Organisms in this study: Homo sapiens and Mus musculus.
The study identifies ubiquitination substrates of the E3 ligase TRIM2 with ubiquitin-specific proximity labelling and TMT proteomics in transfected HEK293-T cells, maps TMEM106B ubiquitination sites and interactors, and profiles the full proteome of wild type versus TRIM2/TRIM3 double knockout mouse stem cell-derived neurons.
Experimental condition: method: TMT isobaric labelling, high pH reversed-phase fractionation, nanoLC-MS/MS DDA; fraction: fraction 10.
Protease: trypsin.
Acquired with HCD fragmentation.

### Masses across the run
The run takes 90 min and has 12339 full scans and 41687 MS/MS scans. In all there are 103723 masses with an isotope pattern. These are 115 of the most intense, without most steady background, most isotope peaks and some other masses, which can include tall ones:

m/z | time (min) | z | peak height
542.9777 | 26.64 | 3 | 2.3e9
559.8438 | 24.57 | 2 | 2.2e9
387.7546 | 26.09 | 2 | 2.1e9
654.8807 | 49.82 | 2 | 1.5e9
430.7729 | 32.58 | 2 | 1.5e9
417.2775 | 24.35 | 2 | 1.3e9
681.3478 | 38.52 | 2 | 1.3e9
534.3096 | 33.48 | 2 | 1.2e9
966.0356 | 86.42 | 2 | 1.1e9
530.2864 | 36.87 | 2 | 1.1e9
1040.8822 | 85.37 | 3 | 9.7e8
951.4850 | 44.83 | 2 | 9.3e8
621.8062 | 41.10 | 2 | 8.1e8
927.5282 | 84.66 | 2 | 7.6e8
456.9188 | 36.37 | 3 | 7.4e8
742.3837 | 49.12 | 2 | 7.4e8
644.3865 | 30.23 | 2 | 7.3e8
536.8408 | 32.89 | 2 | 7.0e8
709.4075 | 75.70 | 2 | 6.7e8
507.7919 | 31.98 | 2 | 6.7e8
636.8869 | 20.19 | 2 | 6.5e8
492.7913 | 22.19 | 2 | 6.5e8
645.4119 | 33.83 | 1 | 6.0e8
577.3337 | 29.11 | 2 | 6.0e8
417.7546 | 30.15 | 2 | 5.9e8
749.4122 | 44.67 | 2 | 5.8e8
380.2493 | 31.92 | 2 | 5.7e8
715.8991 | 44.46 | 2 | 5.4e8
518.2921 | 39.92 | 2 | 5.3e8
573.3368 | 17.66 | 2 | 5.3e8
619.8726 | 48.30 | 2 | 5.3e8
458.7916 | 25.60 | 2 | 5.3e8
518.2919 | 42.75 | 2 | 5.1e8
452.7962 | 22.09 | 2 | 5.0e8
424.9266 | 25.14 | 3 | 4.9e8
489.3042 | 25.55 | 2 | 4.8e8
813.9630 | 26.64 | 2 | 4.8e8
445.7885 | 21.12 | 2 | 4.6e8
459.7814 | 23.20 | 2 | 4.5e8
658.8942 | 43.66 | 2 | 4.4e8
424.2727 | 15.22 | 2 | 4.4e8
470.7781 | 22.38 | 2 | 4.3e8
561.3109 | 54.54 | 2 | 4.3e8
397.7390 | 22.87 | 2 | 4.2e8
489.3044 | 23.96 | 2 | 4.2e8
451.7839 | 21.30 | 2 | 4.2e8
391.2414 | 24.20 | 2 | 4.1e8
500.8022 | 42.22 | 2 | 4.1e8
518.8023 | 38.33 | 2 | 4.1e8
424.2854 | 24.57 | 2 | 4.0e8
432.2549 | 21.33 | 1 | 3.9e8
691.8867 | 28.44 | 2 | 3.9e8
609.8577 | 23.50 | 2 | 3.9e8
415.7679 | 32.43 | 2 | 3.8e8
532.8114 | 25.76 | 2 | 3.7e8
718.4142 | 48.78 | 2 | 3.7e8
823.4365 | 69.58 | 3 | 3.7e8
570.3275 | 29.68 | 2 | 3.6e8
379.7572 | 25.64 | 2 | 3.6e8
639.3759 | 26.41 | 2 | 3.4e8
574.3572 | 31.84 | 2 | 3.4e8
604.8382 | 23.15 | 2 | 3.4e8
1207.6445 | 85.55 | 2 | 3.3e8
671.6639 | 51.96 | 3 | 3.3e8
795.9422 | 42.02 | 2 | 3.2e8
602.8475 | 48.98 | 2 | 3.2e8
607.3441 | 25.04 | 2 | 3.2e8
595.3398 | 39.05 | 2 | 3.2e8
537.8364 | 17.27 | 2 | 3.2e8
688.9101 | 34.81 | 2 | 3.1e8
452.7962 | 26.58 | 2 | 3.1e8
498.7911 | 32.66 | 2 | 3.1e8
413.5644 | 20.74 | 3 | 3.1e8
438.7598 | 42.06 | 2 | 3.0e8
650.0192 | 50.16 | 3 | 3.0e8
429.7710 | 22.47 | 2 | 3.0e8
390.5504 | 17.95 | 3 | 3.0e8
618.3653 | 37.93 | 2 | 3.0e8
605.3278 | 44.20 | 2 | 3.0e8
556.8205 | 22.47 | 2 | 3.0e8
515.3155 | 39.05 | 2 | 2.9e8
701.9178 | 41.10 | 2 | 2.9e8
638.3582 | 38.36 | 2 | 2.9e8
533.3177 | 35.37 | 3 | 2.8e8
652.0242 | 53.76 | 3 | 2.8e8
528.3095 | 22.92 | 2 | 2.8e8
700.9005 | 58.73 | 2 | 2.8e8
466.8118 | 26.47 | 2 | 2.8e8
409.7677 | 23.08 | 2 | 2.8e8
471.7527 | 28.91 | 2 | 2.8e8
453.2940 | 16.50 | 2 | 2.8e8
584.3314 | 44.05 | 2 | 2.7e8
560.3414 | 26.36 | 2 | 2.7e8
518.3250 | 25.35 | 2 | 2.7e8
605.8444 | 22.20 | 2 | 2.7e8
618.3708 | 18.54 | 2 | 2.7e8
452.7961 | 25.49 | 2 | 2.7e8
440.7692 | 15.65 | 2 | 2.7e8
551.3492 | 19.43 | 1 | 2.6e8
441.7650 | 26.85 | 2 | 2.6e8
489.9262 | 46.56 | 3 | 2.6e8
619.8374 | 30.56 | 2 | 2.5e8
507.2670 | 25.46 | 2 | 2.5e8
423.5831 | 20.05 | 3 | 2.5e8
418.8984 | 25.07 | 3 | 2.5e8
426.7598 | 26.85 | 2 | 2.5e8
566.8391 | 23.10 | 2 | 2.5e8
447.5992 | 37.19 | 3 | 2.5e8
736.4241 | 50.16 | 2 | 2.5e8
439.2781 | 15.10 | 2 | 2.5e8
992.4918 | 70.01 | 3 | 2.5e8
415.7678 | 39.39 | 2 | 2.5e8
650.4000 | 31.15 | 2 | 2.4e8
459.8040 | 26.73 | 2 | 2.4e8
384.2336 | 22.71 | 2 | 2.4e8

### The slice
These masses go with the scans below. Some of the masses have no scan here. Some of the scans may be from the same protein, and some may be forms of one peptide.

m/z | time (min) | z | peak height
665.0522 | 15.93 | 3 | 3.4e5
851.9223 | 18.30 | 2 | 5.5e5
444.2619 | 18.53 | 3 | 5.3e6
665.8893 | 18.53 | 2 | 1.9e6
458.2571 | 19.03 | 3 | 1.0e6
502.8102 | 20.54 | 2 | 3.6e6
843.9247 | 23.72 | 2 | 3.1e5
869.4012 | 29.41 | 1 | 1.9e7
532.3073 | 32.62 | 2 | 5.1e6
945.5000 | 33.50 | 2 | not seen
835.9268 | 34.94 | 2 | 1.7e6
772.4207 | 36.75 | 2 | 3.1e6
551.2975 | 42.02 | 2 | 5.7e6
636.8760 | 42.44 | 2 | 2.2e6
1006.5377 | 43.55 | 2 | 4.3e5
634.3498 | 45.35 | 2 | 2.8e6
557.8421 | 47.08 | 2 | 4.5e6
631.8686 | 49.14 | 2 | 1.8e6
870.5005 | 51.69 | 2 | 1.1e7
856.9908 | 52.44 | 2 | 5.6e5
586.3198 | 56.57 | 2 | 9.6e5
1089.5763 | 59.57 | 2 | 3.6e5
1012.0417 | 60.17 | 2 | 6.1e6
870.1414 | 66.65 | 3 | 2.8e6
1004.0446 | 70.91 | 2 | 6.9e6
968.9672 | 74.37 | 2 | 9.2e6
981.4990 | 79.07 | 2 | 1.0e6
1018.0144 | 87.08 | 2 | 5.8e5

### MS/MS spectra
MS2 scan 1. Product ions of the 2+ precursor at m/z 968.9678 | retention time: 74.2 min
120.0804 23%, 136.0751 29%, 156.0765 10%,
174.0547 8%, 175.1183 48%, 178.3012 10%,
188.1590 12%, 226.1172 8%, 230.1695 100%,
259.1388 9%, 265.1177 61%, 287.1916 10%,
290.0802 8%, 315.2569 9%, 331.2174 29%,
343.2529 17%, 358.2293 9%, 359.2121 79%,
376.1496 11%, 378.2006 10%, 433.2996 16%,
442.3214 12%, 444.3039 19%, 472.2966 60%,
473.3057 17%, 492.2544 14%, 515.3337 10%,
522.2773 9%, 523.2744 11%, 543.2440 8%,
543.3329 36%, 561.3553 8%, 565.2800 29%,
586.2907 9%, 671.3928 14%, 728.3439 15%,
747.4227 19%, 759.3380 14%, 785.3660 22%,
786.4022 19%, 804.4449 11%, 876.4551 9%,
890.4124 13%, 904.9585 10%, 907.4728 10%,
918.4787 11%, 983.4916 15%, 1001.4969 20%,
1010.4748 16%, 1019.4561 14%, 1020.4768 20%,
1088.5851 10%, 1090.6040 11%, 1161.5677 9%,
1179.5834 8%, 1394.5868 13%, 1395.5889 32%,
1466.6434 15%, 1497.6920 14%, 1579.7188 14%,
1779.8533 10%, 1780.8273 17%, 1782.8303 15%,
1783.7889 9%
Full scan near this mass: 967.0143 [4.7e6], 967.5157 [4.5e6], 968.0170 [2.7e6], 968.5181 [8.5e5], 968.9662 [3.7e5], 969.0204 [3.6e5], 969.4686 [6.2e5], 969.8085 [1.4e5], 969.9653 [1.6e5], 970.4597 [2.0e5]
Annotated peaks: 175.1183 is y1; 586.2907 is y4; 890.4124 is y6; 1019.4561 is y7; 1394.5868 is y10; 359.2121 is b1; 472.2966 is b2; 543.3329 is b3; 918.4787 is b6; 1161.5677 is b8; 259.1388 is y2-NH3; 759.3380 is y5-NH3; 331.2174 is a1; 444.3039 is a2; 515.3337 is a3; 376.1496 is int. PYD; 120.0804 is immonium F; 136.0751 is immonium Y; 230.1695 is whole tag
Call: (tmt)-ELAPYDENW(kyn)FYTR
Posterior probability: 0.90
Next best: nothing close

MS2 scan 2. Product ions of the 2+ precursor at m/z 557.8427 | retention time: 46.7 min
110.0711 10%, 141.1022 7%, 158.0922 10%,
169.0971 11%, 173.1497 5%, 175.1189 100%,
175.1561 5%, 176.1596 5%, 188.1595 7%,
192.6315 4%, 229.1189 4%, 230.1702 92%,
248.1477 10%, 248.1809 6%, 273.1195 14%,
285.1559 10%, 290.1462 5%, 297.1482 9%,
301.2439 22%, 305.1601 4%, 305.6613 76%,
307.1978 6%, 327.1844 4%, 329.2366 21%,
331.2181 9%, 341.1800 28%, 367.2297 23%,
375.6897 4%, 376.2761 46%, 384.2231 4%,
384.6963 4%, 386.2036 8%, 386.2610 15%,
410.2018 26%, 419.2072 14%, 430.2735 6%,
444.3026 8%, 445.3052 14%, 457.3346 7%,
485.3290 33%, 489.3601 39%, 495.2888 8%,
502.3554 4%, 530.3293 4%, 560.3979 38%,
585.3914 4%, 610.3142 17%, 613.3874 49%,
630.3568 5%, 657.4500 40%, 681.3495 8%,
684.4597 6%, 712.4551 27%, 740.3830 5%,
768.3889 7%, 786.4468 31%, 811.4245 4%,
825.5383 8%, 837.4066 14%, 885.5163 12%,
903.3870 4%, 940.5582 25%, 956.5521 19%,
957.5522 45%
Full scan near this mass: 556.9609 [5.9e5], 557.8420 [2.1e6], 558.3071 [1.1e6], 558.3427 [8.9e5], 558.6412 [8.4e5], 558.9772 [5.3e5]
Annotated peaks: 175.1189 is y1; 290.1462 is y2; 630.3568 is y5; 786.4468 is y7; 329.2366 is b1; 386.2610 is b2; 485.3290 is b3; 613.3874 is b4; 712.4551 is b5; 825.5383 is b6; 940.5582 is b7; 158.0922 is y1-NH3; 273.1195 is y2-NH3; 386.2036 is y3-NH3; 301.2439 is a1; 457.3346 is a3; 585.3914 is a4; 684.4597 is a5; 285.1559 is int. GVQ; 384.2231 is int. GVQV; 230.1702 is whole tag
Call: (tmt)-VGVQVLDR
Posterior probability: 0.99
Next best: nothing close

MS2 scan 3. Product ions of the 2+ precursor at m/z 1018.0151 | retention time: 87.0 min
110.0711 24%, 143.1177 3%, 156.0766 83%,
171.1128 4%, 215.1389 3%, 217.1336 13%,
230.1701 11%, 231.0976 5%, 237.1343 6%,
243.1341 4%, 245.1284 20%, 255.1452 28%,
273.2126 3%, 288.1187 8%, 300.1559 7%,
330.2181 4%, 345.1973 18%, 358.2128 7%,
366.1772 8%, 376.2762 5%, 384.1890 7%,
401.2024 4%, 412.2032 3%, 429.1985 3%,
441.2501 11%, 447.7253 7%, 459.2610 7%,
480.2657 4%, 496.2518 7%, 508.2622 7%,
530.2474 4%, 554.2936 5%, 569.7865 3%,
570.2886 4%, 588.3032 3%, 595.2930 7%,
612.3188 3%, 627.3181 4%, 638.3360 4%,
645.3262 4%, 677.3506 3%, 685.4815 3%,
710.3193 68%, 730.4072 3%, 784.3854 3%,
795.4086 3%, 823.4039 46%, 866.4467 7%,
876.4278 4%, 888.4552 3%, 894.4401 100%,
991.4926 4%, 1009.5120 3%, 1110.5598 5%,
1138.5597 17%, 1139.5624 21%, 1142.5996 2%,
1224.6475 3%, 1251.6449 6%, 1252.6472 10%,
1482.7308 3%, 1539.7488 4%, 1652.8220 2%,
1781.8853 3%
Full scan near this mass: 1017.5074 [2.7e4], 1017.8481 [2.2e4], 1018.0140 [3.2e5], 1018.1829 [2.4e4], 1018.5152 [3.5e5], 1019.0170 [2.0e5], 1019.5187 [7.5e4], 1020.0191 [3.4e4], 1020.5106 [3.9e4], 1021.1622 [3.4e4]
Annotated peaks: 156.0766 is y1; 255.1452 is y2; 384.1890 is y3; 554.2936 is y5; 784.3854 is y7; 345.1973 is b1; 508.2622 is b2; 595.2930 is b3; 710.3193 is b4; 823.4039 is b5; 894.4401 is b6; 991.4926 is b7; 1138.5597 is b8; 1251.6449 is b9; 237.1343 is y2-H2O; 366.1772 is y3-H2O; 876.4278 is b6-H2O; 480.2657 is a2; 795.4086 is a5; 866.4467 is a6; 1110.5598 is a8; 143.1177 is int. GL-CO; 171.1128 is int. GL; 215.1389 is int. IT; 217.1336 is int. PF-CO; 231.0976 is int. TE; 243.1341 is int. LE; 245.1284 is int. PF; 288.1187 is int. TEG; 300.1559 is int. DLA; 358.2128 is int. PFI; 401.2024 is int. ITEG; 429.1985 is int. EGLE; 459.2610 is int. PFIT; 588.3032 is int. PFITE; 645.3262 is int. PFITEG; 110.0711 is immonium H; 230.1701 is whole tag; 1139.5624 is b8 isotope
Call: (tmt)-DYSDLAPFITEGLEVH
Posterior probability: 0.99
Next best: nothing close

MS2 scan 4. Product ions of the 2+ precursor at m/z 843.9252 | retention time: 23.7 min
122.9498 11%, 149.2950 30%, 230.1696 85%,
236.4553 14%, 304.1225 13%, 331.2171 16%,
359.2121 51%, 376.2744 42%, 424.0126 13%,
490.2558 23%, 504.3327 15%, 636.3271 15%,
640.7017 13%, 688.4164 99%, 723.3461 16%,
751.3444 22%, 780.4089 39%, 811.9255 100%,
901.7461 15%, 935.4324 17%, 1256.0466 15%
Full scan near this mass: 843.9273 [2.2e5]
Annotated peaks: 376.2744 is y1; 504.3327 is y2; 688.4164 is y4; 359.2121 is b1; 490.2558 is b2; 751.3444 is b5; 935.4324 is b7-CH4SO; 331.2171 is a1; 811.9255 is precursor-CH4SO++; 230.1696 is whole tag
Call: (tmt)-EMSSSM(ox)TPSQK(tmt)
Posterior probability: 0.99
Next best: nothing close

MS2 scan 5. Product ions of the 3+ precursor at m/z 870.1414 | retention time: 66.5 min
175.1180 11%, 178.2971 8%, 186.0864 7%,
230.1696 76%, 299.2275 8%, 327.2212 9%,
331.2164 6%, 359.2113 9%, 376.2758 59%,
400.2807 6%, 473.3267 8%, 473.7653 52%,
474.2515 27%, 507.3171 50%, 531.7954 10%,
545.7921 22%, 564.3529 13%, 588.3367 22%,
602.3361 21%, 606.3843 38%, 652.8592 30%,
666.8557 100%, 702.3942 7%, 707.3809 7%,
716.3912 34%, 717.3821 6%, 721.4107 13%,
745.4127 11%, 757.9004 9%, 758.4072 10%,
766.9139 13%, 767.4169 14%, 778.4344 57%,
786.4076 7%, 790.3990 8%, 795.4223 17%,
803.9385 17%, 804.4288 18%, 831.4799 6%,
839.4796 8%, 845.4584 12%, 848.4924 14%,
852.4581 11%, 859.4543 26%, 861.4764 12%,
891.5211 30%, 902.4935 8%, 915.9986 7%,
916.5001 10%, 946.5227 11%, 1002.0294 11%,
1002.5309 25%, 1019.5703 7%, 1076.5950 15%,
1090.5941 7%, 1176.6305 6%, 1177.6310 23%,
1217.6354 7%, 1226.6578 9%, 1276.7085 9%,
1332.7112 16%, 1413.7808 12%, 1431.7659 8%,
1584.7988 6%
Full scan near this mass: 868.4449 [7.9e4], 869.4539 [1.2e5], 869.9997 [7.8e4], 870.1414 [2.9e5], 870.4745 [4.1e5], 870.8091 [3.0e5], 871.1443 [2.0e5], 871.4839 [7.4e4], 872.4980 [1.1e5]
Annotated peaks: 376.2758 is y1; 507.3171 is y2; 606.3843 is y3; 721.4107 is y4; 778.4344 is y5; 891.5211 is y6; 1019.5703 is y7; 1076.5950 is y8; 1177.6310 is y9; 1276.7085 is y10; 359.2113 is b1; 946.5227 is b4; 473.7653 is b4++; 545.7921 is b6++; 602.3361 is b7++; 1332.7112 is b8; 666.8557 is b8++; 1431.7659 is b9; 716.3912 is b9++; 766.9139 is b10++; 795.4223 is b11++; 859.4543 is b12++; 915.9986 is b13++; 1002.0294 is b15++; 1413.7808 is b9-H2O; 707.3809 is b9-H2O++; 757.9004 is b10-H2O++; 758.4072 is b10-NH3++; 786.4076 is b11-H2O++; 331.2164 is a1; 186.0864 is int. GQ; 230.1696 is whole tag; 767.4169 is b10++ isotope; 916.5001 is b13++ isotope; 1002.5309 is b15++ isotope
Call: (tmt)-EDK(tmt)DGSLEVTGQLGDVMK(tmt)
Posterior probability: 0.99
Next best: nothing close

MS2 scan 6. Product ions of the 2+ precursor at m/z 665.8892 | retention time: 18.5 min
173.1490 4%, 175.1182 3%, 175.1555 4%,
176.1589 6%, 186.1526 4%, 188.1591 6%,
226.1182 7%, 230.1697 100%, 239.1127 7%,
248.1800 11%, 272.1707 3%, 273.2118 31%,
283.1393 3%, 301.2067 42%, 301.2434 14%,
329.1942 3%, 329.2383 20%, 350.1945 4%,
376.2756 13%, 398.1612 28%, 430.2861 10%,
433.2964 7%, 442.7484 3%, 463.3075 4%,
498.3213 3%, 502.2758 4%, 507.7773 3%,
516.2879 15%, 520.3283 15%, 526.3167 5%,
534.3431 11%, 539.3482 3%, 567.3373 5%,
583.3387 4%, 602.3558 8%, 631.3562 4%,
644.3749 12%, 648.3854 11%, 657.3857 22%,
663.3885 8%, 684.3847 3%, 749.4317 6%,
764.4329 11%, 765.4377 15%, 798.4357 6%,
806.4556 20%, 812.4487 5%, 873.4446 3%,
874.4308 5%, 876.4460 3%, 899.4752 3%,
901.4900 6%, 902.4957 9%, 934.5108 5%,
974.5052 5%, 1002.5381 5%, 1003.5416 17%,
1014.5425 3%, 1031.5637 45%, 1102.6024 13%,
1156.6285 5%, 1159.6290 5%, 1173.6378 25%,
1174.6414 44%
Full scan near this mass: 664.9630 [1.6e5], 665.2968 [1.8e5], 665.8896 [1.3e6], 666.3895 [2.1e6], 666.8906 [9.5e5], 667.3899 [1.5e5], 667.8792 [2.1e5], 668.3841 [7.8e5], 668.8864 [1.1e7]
Annotated peaks: 376.2756 is y1; 433.2964 is y2; 534.3431 is y3; 663.3885 is y4; 764.4329 is y5; 901.4900 is y6; 1002.5381 is y7; 329.2383 is b1; 430.2861 is b2; 567.3373 is b3; 301.2434 is a1; 539.3482 is a3; 230.1697 is whole tag
Call: (tmt)-VTHTETGK(tmt)
Posterior probability: 0.99
Next best: nothing close

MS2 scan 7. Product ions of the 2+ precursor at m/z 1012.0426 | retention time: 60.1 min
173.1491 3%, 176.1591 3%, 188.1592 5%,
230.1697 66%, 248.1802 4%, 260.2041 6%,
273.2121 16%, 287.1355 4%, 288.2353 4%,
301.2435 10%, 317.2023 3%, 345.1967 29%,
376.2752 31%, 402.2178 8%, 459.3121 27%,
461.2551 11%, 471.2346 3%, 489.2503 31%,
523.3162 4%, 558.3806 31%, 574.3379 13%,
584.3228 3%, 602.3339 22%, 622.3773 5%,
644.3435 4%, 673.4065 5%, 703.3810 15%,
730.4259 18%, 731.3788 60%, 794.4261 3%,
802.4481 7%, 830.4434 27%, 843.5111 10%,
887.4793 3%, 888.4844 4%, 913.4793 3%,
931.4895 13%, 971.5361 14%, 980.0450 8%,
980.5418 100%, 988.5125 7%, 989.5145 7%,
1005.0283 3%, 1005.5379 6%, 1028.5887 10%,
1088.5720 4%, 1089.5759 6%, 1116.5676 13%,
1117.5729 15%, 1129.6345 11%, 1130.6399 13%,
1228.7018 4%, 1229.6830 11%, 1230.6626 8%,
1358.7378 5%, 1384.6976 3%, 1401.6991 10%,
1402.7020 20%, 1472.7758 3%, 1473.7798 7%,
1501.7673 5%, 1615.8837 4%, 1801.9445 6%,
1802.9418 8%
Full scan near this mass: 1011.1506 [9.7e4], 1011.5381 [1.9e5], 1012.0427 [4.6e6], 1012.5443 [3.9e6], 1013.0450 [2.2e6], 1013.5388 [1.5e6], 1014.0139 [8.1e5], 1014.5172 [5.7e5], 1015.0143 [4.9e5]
Annotated peaks: 376.2752 is y1; 622.3773 is y3; 794.4261 is y5; 345.1967 is b1; 402.2178 is b2; 489.2503 is b3; 602.3339 is b4; 731.3788 is b5; 830.4434 is b6; 931.4895 is b7; 988.5125 is b8; 1116.5676 is b9; 1401.6991 is b12; 459.3121 is y2-CH4SO; 558.3806 is y3-CH4SO; 673.4065 is y4-CH4SO; 730.4259 is y5-CH4SO; 843.5111 is y6-CH4SO; 1028.5887 is y8-CH4SO; 1129.6345 is y9-CH4SO; 1228.7018 is y10-CH4SO; 471.2346 is b3-H2O; 584.3228 is b4-H2O; 913.4793 is b7-H2O; 317.2023 is a1; 461.2551 is a3; 574.3379 is a4; 703.3810 is a5; 802.4481 is a6; 1088.5720 is a9; 980.0450 is precursor-CH4SO++; 287.1355 is int. TGQ; 230.1697 is whole tag; 989.5145 is b8 isotope; 1089.5759 is a9 isotope; 1117.5729 is b9 isotope; 1130.6399 is y9-CH4SO isotope
Call: (tmt)-DGSLEVTGQLGDVM(ox)K(tmt)
Posterior probability: 0.99
Next best: nothing close

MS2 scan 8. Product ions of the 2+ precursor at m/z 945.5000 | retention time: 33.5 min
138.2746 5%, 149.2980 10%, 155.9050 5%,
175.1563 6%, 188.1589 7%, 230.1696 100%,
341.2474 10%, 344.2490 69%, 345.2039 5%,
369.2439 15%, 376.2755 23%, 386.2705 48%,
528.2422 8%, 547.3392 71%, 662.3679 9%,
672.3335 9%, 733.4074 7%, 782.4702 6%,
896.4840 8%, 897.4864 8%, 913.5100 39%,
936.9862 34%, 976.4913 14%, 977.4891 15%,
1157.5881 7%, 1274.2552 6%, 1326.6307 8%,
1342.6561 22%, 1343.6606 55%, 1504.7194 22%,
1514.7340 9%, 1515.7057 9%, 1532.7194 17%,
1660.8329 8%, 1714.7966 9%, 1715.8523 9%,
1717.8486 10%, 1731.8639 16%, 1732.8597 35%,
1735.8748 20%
Annotated peaks: 376.2755 is y1; 547.3392 is y3; 662.3679 is y4; 733.4074 is y5; 977.4891 is y7; 1504.7194 is y12; 386.2705 is b1; 913.5100 is b6; 1157.5881 is b8; 1343.6606 is b10; 672.3335 is b10++; 1514.7340 is b12; 896.4840 is b6-NH3; 1326.6307 is b10-NH3; 936.9862 is precursor-NH3++; 230.1696 is whole tag; 897.4864 is b6-NH3 isotope
Call: (tmt)-RPAMLDN(deam)EADGNK(tmt)
Posterior probability: 0.65
Next best: (tmt)-RPAMLDNEADGNK(tmt) selected as M+1, probability 0.25
Either deamidation, or the instrument picked a heavier isotope.

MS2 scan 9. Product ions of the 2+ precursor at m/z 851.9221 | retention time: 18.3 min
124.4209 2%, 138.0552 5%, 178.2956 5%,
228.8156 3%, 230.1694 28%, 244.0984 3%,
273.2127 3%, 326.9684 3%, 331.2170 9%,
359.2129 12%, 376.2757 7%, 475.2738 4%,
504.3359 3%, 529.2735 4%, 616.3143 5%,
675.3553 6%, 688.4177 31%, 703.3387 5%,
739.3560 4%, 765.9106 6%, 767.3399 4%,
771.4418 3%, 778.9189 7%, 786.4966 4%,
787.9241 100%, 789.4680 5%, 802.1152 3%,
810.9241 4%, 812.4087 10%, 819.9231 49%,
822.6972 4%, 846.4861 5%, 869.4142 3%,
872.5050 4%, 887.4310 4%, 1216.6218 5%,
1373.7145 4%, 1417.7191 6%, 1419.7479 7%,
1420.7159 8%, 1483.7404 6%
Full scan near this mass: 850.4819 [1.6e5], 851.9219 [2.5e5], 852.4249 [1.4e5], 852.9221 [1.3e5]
Compared with scan 4, this peptide measures about 15.99 Da heavier. Shared peaks include that scan's b1, y1, y2 and y4. Shifted by that mass: that scan's b5 to 767.3399.
Annotated peaks: 376.2757 is y1; 504.3359 is y2; 688.4177 is y4; 789.4680 is y5; 359.2129 is b1; 767.3399 is b5; 872.5050 is y6-CH4SO; 616.3143 is b4-CH4SO; 331.2170 is a1; 819.9231 is precursor-CH4SO++; 230.1694 is whole tag
Call: (tmt)-EM(ox)SSSM(ox)TPSQK(tmt)
Posterior probability: 0.99
Next best: nothing close

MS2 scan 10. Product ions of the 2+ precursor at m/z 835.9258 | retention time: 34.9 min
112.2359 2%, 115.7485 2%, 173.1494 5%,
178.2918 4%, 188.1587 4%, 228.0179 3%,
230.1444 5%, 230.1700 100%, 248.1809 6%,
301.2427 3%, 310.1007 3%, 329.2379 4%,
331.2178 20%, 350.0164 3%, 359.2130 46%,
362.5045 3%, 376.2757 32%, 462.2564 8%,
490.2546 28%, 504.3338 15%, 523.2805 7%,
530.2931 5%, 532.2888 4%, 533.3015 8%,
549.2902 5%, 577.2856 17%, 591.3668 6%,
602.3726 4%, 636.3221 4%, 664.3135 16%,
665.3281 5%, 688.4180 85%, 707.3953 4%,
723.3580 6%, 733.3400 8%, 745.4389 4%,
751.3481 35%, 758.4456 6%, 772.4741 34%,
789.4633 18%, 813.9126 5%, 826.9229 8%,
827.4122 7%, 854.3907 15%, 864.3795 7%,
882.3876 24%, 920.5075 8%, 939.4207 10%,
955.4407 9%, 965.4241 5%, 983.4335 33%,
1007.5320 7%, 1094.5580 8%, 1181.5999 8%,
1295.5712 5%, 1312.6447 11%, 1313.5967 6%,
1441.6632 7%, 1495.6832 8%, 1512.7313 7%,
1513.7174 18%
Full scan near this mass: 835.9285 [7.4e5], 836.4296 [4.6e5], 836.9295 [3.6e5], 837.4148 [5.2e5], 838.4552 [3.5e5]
Against scan 4, the neutral mass is about 16.00 Da lighter. Recurring here: scan 4's b1, b2, b5, y1, y2 and y4.
Annotated peaks: 376.2757 is y1; 504.3338 is y2; 591.3668 is y3; 688.4180 is y4; 789.4633 is y5; 920.5075 is y6; 1007.5320 is y7; 1094.5580 is y8; 1181.5999 is y9; 1312.6447 is y10; 359.2130 is b1; 490.2546 is b2; 577.2856 is b3; 664.3135 is b4; 751.3481 is b5; 882.3876 is b6; 983.4335 is b7; 1295.5712 is b10; 733.3400 is b5-H2O; 864.3795 is b6-H2O; 965.4241 is b7-H2O; 331.2178 is a1; 462.2564 is a2; 549.2902 is a3; 636.3221 is a4; 723.3580 is a5; 854.3907 is a6; 955.4407 is a7; 826.9229 is precursor-H2O++; 827.4122 is precursor-NH3++; 230.1700 is whole tag
Call: (tmt)-EMSSSMTPSQK(tmt)
Posterior probability: 0.99
Next best: nothing close

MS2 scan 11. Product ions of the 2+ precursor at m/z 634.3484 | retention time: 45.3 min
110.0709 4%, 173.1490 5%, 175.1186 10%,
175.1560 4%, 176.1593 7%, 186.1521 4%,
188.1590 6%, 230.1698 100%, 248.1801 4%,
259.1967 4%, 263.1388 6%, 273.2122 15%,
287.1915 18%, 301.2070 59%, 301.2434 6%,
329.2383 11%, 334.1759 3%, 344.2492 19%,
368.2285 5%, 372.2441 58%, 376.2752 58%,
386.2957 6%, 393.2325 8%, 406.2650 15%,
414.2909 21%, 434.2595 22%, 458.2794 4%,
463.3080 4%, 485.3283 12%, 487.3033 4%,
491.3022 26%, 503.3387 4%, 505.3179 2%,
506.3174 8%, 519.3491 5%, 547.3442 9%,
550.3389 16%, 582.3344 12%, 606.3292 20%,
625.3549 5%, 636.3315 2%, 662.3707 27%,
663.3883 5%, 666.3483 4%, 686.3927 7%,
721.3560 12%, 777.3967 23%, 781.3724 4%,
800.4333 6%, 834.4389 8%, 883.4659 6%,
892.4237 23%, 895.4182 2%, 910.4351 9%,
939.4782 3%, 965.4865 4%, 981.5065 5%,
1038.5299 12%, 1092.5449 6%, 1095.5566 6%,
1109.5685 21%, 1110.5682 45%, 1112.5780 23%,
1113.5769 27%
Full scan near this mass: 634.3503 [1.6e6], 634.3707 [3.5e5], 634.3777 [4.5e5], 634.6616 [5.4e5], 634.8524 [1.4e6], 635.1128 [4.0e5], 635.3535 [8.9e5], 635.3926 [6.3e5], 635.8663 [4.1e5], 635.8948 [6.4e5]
Annotated peaks: 376.2752 is y1; 491.3022 is y2; 606.3292 is y3; 721.3560 is y4; 834.4389 is y5; 981.5065 is y6; 287.1915 is b1; 434.2595 is b2; 547.3442 is b3; 662.3707 is b4; 777.3967 is b5; 892.4237 is b6; 259.1967 is a1; 406.2650 is a2; 519.3491 is a3; 230.1698 is whole tag
Call: (tmt)-GFIDDDK(tmt)
Posterior probability: 0.99
Next best: nothing close

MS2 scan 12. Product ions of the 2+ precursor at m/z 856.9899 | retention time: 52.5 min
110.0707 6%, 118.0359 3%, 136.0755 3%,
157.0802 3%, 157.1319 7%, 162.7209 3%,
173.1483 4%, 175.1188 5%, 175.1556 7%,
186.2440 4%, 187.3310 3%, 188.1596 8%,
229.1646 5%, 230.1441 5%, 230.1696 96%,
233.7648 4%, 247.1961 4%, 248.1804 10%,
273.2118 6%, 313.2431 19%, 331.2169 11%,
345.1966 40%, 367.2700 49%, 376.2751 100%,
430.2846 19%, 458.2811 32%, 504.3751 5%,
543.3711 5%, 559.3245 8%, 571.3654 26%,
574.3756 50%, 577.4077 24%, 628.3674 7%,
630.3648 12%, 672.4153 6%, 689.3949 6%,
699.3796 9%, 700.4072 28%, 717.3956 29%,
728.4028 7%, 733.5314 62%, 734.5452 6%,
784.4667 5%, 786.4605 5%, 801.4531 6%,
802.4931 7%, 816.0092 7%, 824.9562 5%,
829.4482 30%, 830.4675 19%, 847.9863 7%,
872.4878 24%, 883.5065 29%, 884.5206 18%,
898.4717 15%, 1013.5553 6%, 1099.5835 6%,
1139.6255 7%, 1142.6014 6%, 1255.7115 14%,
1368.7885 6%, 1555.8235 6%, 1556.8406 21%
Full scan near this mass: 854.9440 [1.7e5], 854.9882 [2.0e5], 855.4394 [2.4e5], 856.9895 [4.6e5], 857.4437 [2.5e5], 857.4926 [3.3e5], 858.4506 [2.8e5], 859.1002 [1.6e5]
Annotated peaks: 376.2751 is y1; 733.5314 is y2; 884.5206 is y3; 1142.6014 is y5; 1368.7885 is y7; 345.1966 is b1; 458.2811 is b2; 571.3654 is b3; 700.4072 is b4; 829.4482 is b5; 430.2846 is a2; 543.3711 is a3; 672.4153 is a4; 801.4531 is a5; 847.9863 is precursor-H2O++; 230.1696 is whole tag
Call: (tmt)-DLLEEC(triox)K(tmt)K(tmt)
Posterior probability: 0.90
Next best: nothing close

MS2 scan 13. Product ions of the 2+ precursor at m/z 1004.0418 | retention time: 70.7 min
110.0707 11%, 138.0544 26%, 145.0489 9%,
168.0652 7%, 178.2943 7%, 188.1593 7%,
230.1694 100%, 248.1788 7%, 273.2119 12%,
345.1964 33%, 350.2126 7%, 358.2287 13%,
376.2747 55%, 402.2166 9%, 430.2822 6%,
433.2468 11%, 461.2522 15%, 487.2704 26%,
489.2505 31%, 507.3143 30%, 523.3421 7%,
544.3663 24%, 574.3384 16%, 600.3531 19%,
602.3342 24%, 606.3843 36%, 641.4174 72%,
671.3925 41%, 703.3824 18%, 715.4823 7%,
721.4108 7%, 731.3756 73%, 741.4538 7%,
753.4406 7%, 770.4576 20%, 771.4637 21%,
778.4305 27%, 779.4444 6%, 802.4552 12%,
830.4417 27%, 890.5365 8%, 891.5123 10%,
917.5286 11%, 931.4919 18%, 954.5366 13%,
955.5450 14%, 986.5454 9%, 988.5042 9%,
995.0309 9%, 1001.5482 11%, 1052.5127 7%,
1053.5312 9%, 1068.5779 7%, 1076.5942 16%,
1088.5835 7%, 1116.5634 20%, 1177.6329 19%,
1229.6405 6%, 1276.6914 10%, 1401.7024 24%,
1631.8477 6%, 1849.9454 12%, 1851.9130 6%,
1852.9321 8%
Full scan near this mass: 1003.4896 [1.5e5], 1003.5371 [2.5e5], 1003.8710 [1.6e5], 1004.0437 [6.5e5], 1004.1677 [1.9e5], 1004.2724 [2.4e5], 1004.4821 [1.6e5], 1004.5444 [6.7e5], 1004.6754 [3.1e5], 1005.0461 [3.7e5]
Relative to scan 7, the neutral mass is about 16.00 Da lighter. The peaks in common include scan 7's b4, b5, b6, b7, b8, b9, b12 and y1. Moved by the same mass: scan 7's y3 to 606.3843, y5 to 778.4305.
Annotated peaks: 376.2747 is y1; 507.3143 is y2; 606.3843 is y3; 721.4108 is y4; 778.4305 is y5; 891.5123 is y6; 1076.5942 is y8; 1177.6329 is y9; 703.3824 is y11++; 345.1964 is b1; 402.2166 is b2; 489.2505 is b3; 602.3342 is b4; 731.3756 is b5; 830.4417 is b6; 931.4919 is b7; 988.5042 is b8; 1116.5634 is b9; 1229.6405 is b10; 1401.7024 is b12; 1001.5482 is y7-H2O; 461.2522 is a3; 574.3384 is a4; 995.0309 is precursor-H2O++; 230.1694 is whole tag
Call: (tmt)-DGSLEVTGQLGDVMK(tmt)
Posterior probability: 0.99
Next best: nothing close

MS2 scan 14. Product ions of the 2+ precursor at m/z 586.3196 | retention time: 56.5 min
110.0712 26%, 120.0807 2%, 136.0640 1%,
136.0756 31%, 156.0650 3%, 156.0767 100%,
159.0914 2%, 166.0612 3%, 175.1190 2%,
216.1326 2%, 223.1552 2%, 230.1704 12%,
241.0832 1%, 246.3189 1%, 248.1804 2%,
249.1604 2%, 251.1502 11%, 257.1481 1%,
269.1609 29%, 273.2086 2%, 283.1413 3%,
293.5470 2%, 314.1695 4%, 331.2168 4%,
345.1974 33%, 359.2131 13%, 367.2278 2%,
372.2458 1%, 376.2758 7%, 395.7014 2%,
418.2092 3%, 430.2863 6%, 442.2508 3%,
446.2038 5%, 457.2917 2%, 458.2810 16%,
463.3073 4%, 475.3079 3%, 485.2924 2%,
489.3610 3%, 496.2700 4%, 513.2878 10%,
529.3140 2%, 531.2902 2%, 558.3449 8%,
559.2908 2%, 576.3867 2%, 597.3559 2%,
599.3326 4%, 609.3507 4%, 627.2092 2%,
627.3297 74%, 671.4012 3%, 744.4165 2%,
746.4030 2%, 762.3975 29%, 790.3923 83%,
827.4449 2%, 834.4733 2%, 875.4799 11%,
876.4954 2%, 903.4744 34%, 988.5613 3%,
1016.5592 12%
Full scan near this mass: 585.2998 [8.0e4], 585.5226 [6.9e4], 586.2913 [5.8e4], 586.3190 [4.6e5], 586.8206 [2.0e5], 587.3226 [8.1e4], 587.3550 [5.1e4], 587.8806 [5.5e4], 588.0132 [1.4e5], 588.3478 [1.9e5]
Annotated peaks: 156.0767 is y1; 269.1609 is y2; 827.4449 is y7; 345.1974 is b1; 442.2508 is b2; 513.2878 is b3; 627.3297 is b4; 790.3923 is b5; 903.4744 is b6; 1016.5592 is b7; 251.1502 is y2-H2O; 485.2924 is a3; 599.3326 is a4; 762.3975 is a5; 875.4799 is a6; 988.5613 is a7; 283.1413 is int. PAN; 446.2038 is int. PANY; 559.2908 is int. PANYI; 110.0712 is immonium H; 136.0756 is immonium Y; 230.1704 is whole tag
Call: (tmt)-DPANYILH
Posterior probability: 0.99
Next best: nothing close

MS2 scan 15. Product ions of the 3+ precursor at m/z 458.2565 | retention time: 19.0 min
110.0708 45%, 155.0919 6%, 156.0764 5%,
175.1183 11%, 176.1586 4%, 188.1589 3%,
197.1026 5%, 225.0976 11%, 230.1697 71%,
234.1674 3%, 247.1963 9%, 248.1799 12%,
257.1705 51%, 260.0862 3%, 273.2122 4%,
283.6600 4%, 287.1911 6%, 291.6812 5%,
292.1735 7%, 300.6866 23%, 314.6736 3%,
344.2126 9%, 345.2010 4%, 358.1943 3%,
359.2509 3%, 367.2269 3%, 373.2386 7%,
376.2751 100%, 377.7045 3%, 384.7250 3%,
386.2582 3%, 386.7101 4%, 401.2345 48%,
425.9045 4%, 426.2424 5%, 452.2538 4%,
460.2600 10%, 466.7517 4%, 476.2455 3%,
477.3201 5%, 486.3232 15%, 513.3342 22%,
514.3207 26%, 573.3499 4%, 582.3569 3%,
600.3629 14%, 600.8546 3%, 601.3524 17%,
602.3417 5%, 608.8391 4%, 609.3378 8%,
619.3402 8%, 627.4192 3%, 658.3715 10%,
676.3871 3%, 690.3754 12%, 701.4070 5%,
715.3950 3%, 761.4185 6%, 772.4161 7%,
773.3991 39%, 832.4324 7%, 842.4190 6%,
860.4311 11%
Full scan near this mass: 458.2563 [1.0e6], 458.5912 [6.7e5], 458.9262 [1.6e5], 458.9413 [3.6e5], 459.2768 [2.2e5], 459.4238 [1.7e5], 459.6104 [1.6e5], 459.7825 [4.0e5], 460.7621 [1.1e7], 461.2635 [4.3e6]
Annotated peaks: 376.2751 is y1; 513.3342 is y2; 257.1705 is y2++; 600.3629 is y3; 300.6866 is y3++; 715.3950 is y4; 772.4161 is y5; 386.7101 is y5++; 287.1911 is b1; 401.2345 is b2; 514.3207 is b3; 601.3524 is b4; 658.3715 is b5; 773.3991 is b6; 860.4311 is b7; 359.2509 is y1-NH3; 582.3569 is y3-H2O; 291.6812 is y3-H2O++; 292.1735 is y3-NH3++; 377.7045 is y5-H2O++; 842.4190 is b7-H2O; 373.2386 is a2; 486.3232 is a3; 832.4324 is a7; 452.2538 is precursor-H2O+++; 197.1026 is int. SH-CO; 225.0976 is int. SH; 260.0862 is int. SGN(deam); 110.0708 is immonium H; 230.1697 is whole tag
Call: (tmt)-GNLSGN(deam)SHK(tmt)
Posterior probability: 0.99
Next best: nothing close

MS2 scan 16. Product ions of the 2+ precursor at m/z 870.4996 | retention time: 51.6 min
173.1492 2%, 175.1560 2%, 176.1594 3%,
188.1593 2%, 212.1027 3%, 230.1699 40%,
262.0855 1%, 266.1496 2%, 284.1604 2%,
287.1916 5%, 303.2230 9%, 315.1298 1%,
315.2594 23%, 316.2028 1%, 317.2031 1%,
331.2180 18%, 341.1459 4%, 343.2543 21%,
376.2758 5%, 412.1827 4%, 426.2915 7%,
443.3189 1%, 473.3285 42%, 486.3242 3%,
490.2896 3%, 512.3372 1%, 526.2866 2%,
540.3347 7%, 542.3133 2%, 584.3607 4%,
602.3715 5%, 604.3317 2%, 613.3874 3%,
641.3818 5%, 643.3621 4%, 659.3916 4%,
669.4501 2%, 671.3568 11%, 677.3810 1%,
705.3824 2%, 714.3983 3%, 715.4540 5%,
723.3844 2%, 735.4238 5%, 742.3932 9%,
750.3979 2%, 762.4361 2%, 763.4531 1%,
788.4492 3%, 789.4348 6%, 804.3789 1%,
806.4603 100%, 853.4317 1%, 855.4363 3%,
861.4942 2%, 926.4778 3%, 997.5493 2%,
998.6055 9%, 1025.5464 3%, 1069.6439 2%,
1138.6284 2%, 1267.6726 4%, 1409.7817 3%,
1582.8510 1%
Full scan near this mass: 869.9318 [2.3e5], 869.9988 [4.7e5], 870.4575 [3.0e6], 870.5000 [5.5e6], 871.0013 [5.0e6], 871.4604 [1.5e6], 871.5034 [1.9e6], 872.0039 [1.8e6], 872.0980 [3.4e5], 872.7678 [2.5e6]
Annotated peaks: 376.2758 is y1; 473.3285 is y2; 602.3715 is y3; 715.4540 is y4; 998.6055 is y7; 1069.6439 is y8; 1409.7817 is y11; 331.2180 is b1; 542.3133 is b3; 671.3568 is b4; 742.3932 is b5; 926.4778 is b7; 1025.5464 is b8; 1138.6284 is b9; 1267.6726 is b10; 584.3607 is y3-H2O; 303.2230 is a1; 643.3621 is a4; 714.3983 is a5; 997.5493 is a8; 861.4942 is precursor-H2O++; 266.1496 is int. PSV-H2O; 284.1604 is int. PSV; 315.1298 is int. NEA; 341.1459 is int. PNE; 412.1827 is int. PNEA; 526.2866 is int. PSVLE; 230.1699 is whole tag
Call: (tmt)-TPNEAPSVLEPK(tmt)
Posterior probability: 0.99
Next best: nothing close

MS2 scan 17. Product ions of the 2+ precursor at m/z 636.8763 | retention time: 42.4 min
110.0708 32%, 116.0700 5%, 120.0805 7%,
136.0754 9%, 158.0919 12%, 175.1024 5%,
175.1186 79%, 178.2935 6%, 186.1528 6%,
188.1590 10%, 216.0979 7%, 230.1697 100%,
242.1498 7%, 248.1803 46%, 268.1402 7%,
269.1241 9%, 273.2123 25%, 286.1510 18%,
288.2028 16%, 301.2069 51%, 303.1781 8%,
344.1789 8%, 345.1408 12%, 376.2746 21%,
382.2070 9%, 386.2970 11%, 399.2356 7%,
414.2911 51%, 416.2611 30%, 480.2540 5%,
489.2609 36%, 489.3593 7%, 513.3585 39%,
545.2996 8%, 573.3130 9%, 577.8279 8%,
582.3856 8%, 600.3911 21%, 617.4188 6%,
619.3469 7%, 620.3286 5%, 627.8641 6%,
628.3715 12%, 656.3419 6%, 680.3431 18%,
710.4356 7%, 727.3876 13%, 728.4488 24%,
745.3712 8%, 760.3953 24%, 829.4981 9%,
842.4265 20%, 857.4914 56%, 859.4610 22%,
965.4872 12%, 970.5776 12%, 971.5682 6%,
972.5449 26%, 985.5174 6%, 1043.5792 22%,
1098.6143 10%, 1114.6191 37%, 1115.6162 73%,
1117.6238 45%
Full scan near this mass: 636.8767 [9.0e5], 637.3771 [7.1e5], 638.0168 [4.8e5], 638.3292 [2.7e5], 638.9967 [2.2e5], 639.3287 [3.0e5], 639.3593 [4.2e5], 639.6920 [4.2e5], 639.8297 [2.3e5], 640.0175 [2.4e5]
Annotated peaks: 175.1186 is y1; 303.1781 is y2; 416.2611 is y3; 545.2996 is y4; 760.3953 is y6; 859.4610 is y7; 972.5449 is y8; 301.2069 is b1; 414.2911 is b2; 513.3585 is b3; 600.3911 is b4; 728.4488 is b5; 857.4914 is b6; 970.5776 is b7; 158.0919 is y1-NH3; 286.1510 is y2-NH3; 399.2356 is y3-NH3; 582.3856 is b4-H2O; 710.4356 is b5-H2O; 273.2123 is a1; 386.2970 is a2; 829.4981 is a6; 216.0979 is int. SQ; 242.1498 is int. LQ; 345.1408 is int. SQE; 230.1697 is whole tag
Call: (tmt)-ALVSQELQR
Posterior probability: 0.99
Next best: nothing close

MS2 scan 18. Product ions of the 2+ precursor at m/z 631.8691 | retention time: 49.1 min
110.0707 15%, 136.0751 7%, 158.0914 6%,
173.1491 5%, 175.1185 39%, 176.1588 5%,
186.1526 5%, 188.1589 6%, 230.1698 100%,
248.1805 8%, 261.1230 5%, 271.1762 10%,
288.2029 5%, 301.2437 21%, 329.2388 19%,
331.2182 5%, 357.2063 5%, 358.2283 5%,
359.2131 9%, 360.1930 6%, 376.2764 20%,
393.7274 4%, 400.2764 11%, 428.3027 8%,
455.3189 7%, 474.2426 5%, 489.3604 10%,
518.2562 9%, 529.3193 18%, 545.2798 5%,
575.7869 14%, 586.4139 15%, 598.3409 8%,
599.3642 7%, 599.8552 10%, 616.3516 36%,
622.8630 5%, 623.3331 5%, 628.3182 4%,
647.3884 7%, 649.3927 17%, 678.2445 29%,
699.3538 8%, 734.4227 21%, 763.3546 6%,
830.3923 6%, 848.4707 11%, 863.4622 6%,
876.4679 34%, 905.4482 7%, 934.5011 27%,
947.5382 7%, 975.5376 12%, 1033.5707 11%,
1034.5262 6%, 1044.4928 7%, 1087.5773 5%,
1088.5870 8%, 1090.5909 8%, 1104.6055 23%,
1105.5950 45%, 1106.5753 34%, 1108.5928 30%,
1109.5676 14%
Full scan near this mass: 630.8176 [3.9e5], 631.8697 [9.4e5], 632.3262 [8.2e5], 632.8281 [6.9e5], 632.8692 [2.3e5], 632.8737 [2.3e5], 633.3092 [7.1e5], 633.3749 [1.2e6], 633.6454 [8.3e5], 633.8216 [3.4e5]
Annotated peaks: 175.1185 is y1; 288.2029 is y2; 647.3884 is y5; 734.4227 is y6; 863.4622 is y7; 934.5011 is y8; 329.2388 is b1; 400.2764 is b2; 529.3193 is b3; 616.3516 is b4; 876.4679 is b6; 975.5376 is b7; 158.0914 is y1-NH3; 271.1762 is y2-NH3; 598.3409 is b4-H2O; 301.2437 is a1; 848.4707 is a6; 947.5382 is a7; 622.8630 is precursor-H2O++; 360.1930 is int. PYV; 136.0751 is immonium Y; 230.1698 is whole tag
Call: (tmt)-VAESPYVLR
Posterior probability: 0.99
Next best: nothing close

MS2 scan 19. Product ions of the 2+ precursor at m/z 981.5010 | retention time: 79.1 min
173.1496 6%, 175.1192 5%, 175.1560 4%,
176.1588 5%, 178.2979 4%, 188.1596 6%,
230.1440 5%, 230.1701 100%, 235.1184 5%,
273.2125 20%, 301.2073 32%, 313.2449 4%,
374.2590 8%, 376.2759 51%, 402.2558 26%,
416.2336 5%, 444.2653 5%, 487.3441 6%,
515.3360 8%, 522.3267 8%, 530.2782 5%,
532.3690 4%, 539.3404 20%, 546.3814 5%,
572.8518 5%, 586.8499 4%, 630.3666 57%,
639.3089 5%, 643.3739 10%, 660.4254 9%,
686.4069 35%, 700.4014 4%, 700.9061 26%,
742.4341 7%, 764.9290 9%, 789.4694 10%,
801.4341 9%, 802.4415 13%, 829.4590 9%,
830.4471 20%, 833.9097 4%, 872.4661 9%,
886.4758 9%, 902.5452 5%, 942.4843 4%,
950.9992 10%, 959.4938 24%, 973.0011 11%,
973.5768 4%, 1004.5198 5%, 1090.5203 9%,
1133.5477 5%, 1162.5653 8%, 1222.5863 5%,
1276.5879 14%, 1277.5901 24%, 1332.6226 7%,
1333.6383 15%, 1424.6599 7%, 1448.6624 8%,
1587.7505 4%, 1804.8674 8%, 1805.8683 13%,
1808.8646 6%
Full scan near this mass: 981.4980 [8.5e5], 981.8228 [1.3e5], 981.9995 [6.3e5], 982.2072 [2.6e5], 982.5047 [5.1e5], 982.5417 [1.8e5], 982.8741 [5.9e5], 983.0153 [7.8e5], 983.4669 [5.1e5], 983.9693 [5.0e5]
Annotated peaks: 376.2759 is y1; 539.3404 is y2; 686.4069 is y3; 801.4341 is y4; 872.4661 is y5; 1332.6226 is y9; 301.2073 is b1; 402.2558 is b2; 515.3360 is b3; 630.3666 is b4; 830.4471 is b6; 959.4938 is b7; 1090.5203 is b8; 1276.5879 is b10; 273.2125 is a1; 374.2590 is a2; 487.3441 is a3; 973.0011 is precursor-NH3++; 230.1701 is whole tag
Call: (tmt)-ATLDAEEMADFYK(tmt)
Posterior probability: 0.99
Next best: nothing close
Further peaks fit a co-eluting peptide: (tmt)-VDK(tmt)IEELDQENEAALENGIK(tmt) [z=3] - 444.2653 is b2; 546.3814 is y3; 660.4254 is y4; 789.4694 is y5; 902.5452 is y6

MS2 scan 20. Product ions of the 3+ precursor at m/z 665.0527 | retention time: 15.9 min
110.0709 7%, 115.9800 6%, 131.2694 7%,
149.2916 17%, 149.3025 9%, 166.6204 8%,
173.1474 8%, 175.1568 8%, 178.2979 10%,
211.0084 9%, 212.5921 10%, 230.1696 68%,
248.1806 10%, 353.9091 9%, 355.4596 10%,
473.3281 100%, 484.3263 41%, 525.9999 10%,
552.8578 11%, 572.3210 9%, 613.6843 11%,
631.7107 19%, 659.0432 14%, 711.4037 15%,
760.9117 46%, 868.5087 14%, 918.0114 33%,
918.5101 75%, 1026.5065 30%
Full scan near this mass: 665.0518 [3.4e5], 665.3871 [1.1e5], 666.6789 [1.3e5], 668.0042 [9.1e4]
Annotated peaks: none
Call: no peptide assigned

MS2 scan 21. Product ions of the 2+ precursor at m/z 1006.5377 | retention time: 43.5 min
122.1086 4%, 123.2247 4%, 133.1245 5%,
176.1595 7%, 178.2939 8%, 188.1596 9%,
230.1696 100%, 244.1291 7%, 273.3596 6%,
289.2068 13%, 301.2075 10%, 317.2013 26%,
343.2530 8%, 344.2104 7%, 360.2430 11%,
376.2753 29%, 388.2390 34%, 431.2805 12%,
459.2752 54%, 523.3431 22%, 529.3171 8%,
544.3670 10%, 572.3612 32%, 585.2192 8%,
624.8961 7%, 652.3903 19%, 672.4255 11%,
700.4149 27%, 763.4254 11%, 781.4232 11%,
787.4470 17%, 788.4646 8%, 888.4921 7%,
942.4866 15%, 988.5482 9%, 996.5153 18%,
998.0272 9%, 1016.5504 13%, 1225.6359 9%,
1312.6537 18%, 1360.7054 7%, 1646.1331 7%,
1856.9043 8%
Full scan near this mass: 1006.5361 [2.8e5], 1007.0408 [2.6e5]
Annotated peaks: 376.2753 is y1; 523.3431 is y2; 652.3903 is y3; 781.4232 is y4; 996.5153 is y6; 1225.6359 is y8; 1312.6537 is y9; 317.2013 is b1; 388.2390 is b2; 459.2752 is b3; 572.3612 is b4; 700.4149 is b5; 787.4470 is b6; 888.4921 is b7; 1016.5504 is b8; 1360.7054 is b11; 763.4254 is y4-H2O; 289.2068 is a1; 360.2430 is a2; 431.2805 is a3; 544.3670 is a4; 672.4255 is a5; 998.0272 is precursor-NH3++; 230.1696 is whole tag
Call: (tmt)-SAALQSTQSQEEFK(tmt)
Posterior probability: 0.99
Next best: nothing close

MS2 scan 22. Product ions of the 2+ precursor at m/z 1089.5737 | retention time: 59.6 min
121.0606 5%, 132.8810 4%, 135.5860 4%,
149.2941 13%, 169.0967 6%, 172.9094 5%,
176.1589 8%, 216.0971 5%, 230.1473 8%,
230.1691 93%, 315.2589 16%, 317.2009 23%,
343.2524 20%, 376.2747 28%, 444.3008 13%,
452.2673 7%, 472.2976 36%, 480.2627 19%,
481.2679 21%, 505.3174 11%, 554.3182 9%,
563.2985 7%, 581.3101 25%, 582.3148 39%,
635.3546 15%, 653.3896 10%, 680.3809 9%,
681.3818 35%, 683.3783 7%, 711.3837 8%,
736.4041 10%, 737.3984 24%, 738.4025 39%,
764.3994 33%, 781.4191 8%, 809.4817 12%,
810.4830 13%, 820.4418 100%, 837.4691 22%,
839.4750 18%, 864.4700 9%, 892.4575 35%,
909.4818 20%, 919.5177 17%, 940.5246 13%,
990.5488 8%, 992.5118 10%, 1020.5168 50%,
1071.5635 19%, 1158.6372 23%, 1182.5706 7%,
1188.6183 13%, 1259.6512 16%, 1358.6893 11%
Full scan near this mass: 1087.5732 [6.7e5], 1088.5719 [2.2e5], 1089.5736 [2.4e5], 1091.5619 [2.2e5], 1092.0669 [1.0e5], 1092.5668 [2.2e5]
Annotated peaks: 376.2747 is y1; 505.3174 is y2; 820.4418 is y5; 919.5177 is y6; 990.5488 is y7; 1158.6372 is y9; 343.2524 is b1; 472.2976 is b2; 635.3546 is b3; 764.3994 is b4; 892.4575 is b5; 1020.5168 is b6; 1188.6183 is b8; 1259.6512 is b9; 315.2589 is a1; 444.3008 is a2; 736.4041 is a4; 864.4700 is a5; 169.0967 is int. PA; 230.1691 is whole tag
Call: (tmt)-IEYEQQPAAVPSMEK(tmt)
Posterior probability: 0.99
Next best: nothing close

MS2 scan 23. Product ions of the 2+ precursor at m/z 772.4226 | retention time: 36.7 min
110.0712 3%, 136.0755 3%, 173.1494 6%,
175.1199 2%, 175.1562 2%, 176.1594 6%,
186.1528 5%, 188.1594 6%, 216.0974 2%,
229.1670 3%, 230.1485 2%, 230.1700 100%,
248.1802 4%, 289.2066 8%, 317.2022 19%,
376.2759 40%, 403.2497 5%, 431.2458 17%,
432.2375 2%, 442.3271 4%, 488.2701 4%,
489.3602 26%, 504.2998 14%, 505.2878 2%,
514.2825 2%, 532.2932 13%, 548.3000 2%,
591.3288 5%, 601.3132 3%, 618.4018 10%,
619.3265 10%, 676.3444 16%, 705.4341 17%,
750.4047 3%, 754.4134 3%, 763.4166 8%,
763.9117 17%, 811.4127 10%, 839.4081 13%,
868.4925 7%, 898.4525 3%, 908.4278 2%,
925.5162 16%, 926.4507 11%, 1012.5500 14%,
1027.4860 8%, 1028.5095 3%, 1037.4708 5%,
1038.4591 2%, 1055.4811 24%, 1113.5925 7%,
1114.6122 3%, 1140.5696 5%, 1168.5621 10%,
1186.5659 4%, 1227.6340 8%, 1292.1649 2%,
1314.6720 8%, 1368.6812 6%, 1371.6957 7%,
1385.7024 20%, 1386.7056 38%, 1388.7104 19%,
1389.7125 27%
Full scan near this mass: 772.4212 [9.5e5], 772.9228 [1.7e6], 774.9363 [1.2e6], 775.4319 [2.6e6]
Annotated peaks: 376.2759 is y1; 489.3602 is y2; 618.4018 is y3; 705.4341 is y4; 868.4925 is y5; 925.5162 is y6; 1012.5500 is y7; 1113.5925 is y8; 1227.6340 is y9; 317.2022 is b1; 431.2458 is b2; 532.2932 is b3; 619.3265 is b4; 676.3444 is b5; 839.4081 is b6; 926.4507 is b7; 1055.4811 is b8; 1168.5621 is b9; 548.3000 is y8-H2O++; 514.2825 is b3-H2O; 601.3132 is b4-H2O; 908.4278 is b7-H2O; 1037.4708 is b8-H2O; 1038.4591 is b8-NH3; 289.2066 is a1; 403.2497 is a2; 504.2998 is a3; 591.3288 is a4; 811.4127 is a6; 1027.4860 is a8; 1140.5696 is a9; 763.4166 is precursor-H2O++; 763.9117 is precursor-NH3++; 216.0974 is int. NT; 136.0755 is immonium Y; 230.1700 is whole tag
Call: (tmt)-SNTSGYSELK(tmt)
Posterior probability: 0.99
Next best: nothing close

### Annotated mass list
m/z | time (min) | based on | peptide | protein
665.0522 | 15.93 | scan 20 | unknown | -
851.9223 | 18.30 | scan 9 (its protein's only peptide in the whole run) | (tmt)-EM(ox)SSSM(ox)TPSQK(tmt) | Sema3a (rests on one peptide)
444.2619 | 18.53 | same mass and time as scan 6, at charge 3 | (tmt)-VTHTETGK(tmt) | Smarca2
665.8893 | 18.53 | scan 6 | (tmt)-VTHTETGK(tmt) | Smarca2
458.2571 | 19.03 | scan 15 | (tmt)-GNLSGN(deam)SHK(tmt) | Pnisr
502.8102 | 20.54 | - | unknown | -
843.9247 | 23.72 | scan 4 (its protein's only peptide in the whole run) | (tmt)-EMSSSM(ox)TPSQK(tmt) | Sema3a (rests on one peptide)
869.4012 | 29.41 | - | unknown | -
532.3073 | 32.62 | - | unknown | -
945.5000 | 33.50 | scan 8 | (tmt)-RPAMLDN(deam)EADGNK(tmt) (uncertain) | Usp7
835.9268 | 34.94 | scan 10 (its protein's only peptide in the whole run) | (tmt)-EMSSSMTPSQK(tmt) | Sema3a (rests on one peptide)
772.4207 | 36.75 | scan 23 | (tmt)-SNTSGYSELK(tmt) | Trip12
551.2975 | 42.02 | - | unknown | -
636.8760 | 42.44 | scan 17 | (tmt)-ALVSQELQR | Trip12
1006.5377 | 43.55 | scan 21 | (tmt)-SAALQSTQSQEEFK(tmt) | Aida
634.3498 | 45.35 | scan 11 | (tmt)-GFIDDDK(tmt) | Usp7
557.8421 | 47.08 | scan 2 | (tmt)-VGVQVLDR | Poglut2
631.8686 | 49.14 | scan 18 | (tmt)-VAESPYVLR | Poglut2
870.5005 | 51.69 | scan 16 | (tmt)-TPNEAPSVLEPK(tmt) | Pnisr
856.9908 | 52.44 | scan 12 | (tmt)-DLLEEC(triox)K(tmt)K(tmt) | Usp7
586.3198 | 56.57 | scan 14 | (tmt)-DPANYILH | Usp7
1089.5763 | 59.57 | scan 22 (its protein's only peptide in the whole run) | (tmt)-IEYEQQPAAVPSMEK(tmt) | Shank1 (rests on one peptide)
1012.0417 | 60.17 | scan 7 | (tmt)-DGSLEVTGQLGDVM(ox)K(tmt) | Lonp1
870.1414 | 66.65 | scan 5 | (tmt)-EDK(tmt)DGSLEVTGQLGDVMK(tmt) | Lonp1
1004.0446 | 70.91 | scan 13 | (tmt)-DGSLEVTGQLGDVMK(tmt) | Lonp1
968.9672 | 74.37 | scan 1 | (tmt)-ELAPYDENW(kyn)FYTR | Rps19
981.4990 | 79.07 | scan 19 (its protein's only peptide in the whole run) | (tmt)-ATLDAEEMADFYK(tmt) | Coa8 (rests on one peptide)
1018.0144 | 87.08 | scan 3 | (tmt)-DYSDLAPFITEGLEVH | Lonp1

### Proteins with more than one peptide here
- Scans 2 and 18: 2 peptides of Protein O-glucosyltransferase 2 (Poglut2, Q9JHP7). These scans cover residues 85-92 and 121-129 of its 502 residues.
- Scans 3, 5, 7 and 13: 3 peptides of Lon protease homolog, mitochondrial (Lonp1, Q8CGK3). These scans cover residues 783-800 and 908-923 of its 949 residues.
- Scans 8, 11, 12 and 14: 4 peptides of Ubiquitin carboxyl-terminal hydrolase 7 (Usp7, Q6A4J8). These scans cover residues 183-189, 445-452, 635-647 and 921-928 of its 1103 residues.
- Scans 15 and 16: 2 peptides of Arginine/serine-rich protein PNISR (Pnisr, A2AJT4). These scans cover residues 485-496 and 647-655 of its 805 residues.
- Scans 17 and 23: 2 peptides of E3 ubiquitin-protein ligase TRIP12 (Trip12, G5E870). These scans cover residues 839-848 and 1669-1677 of its 2025 residues.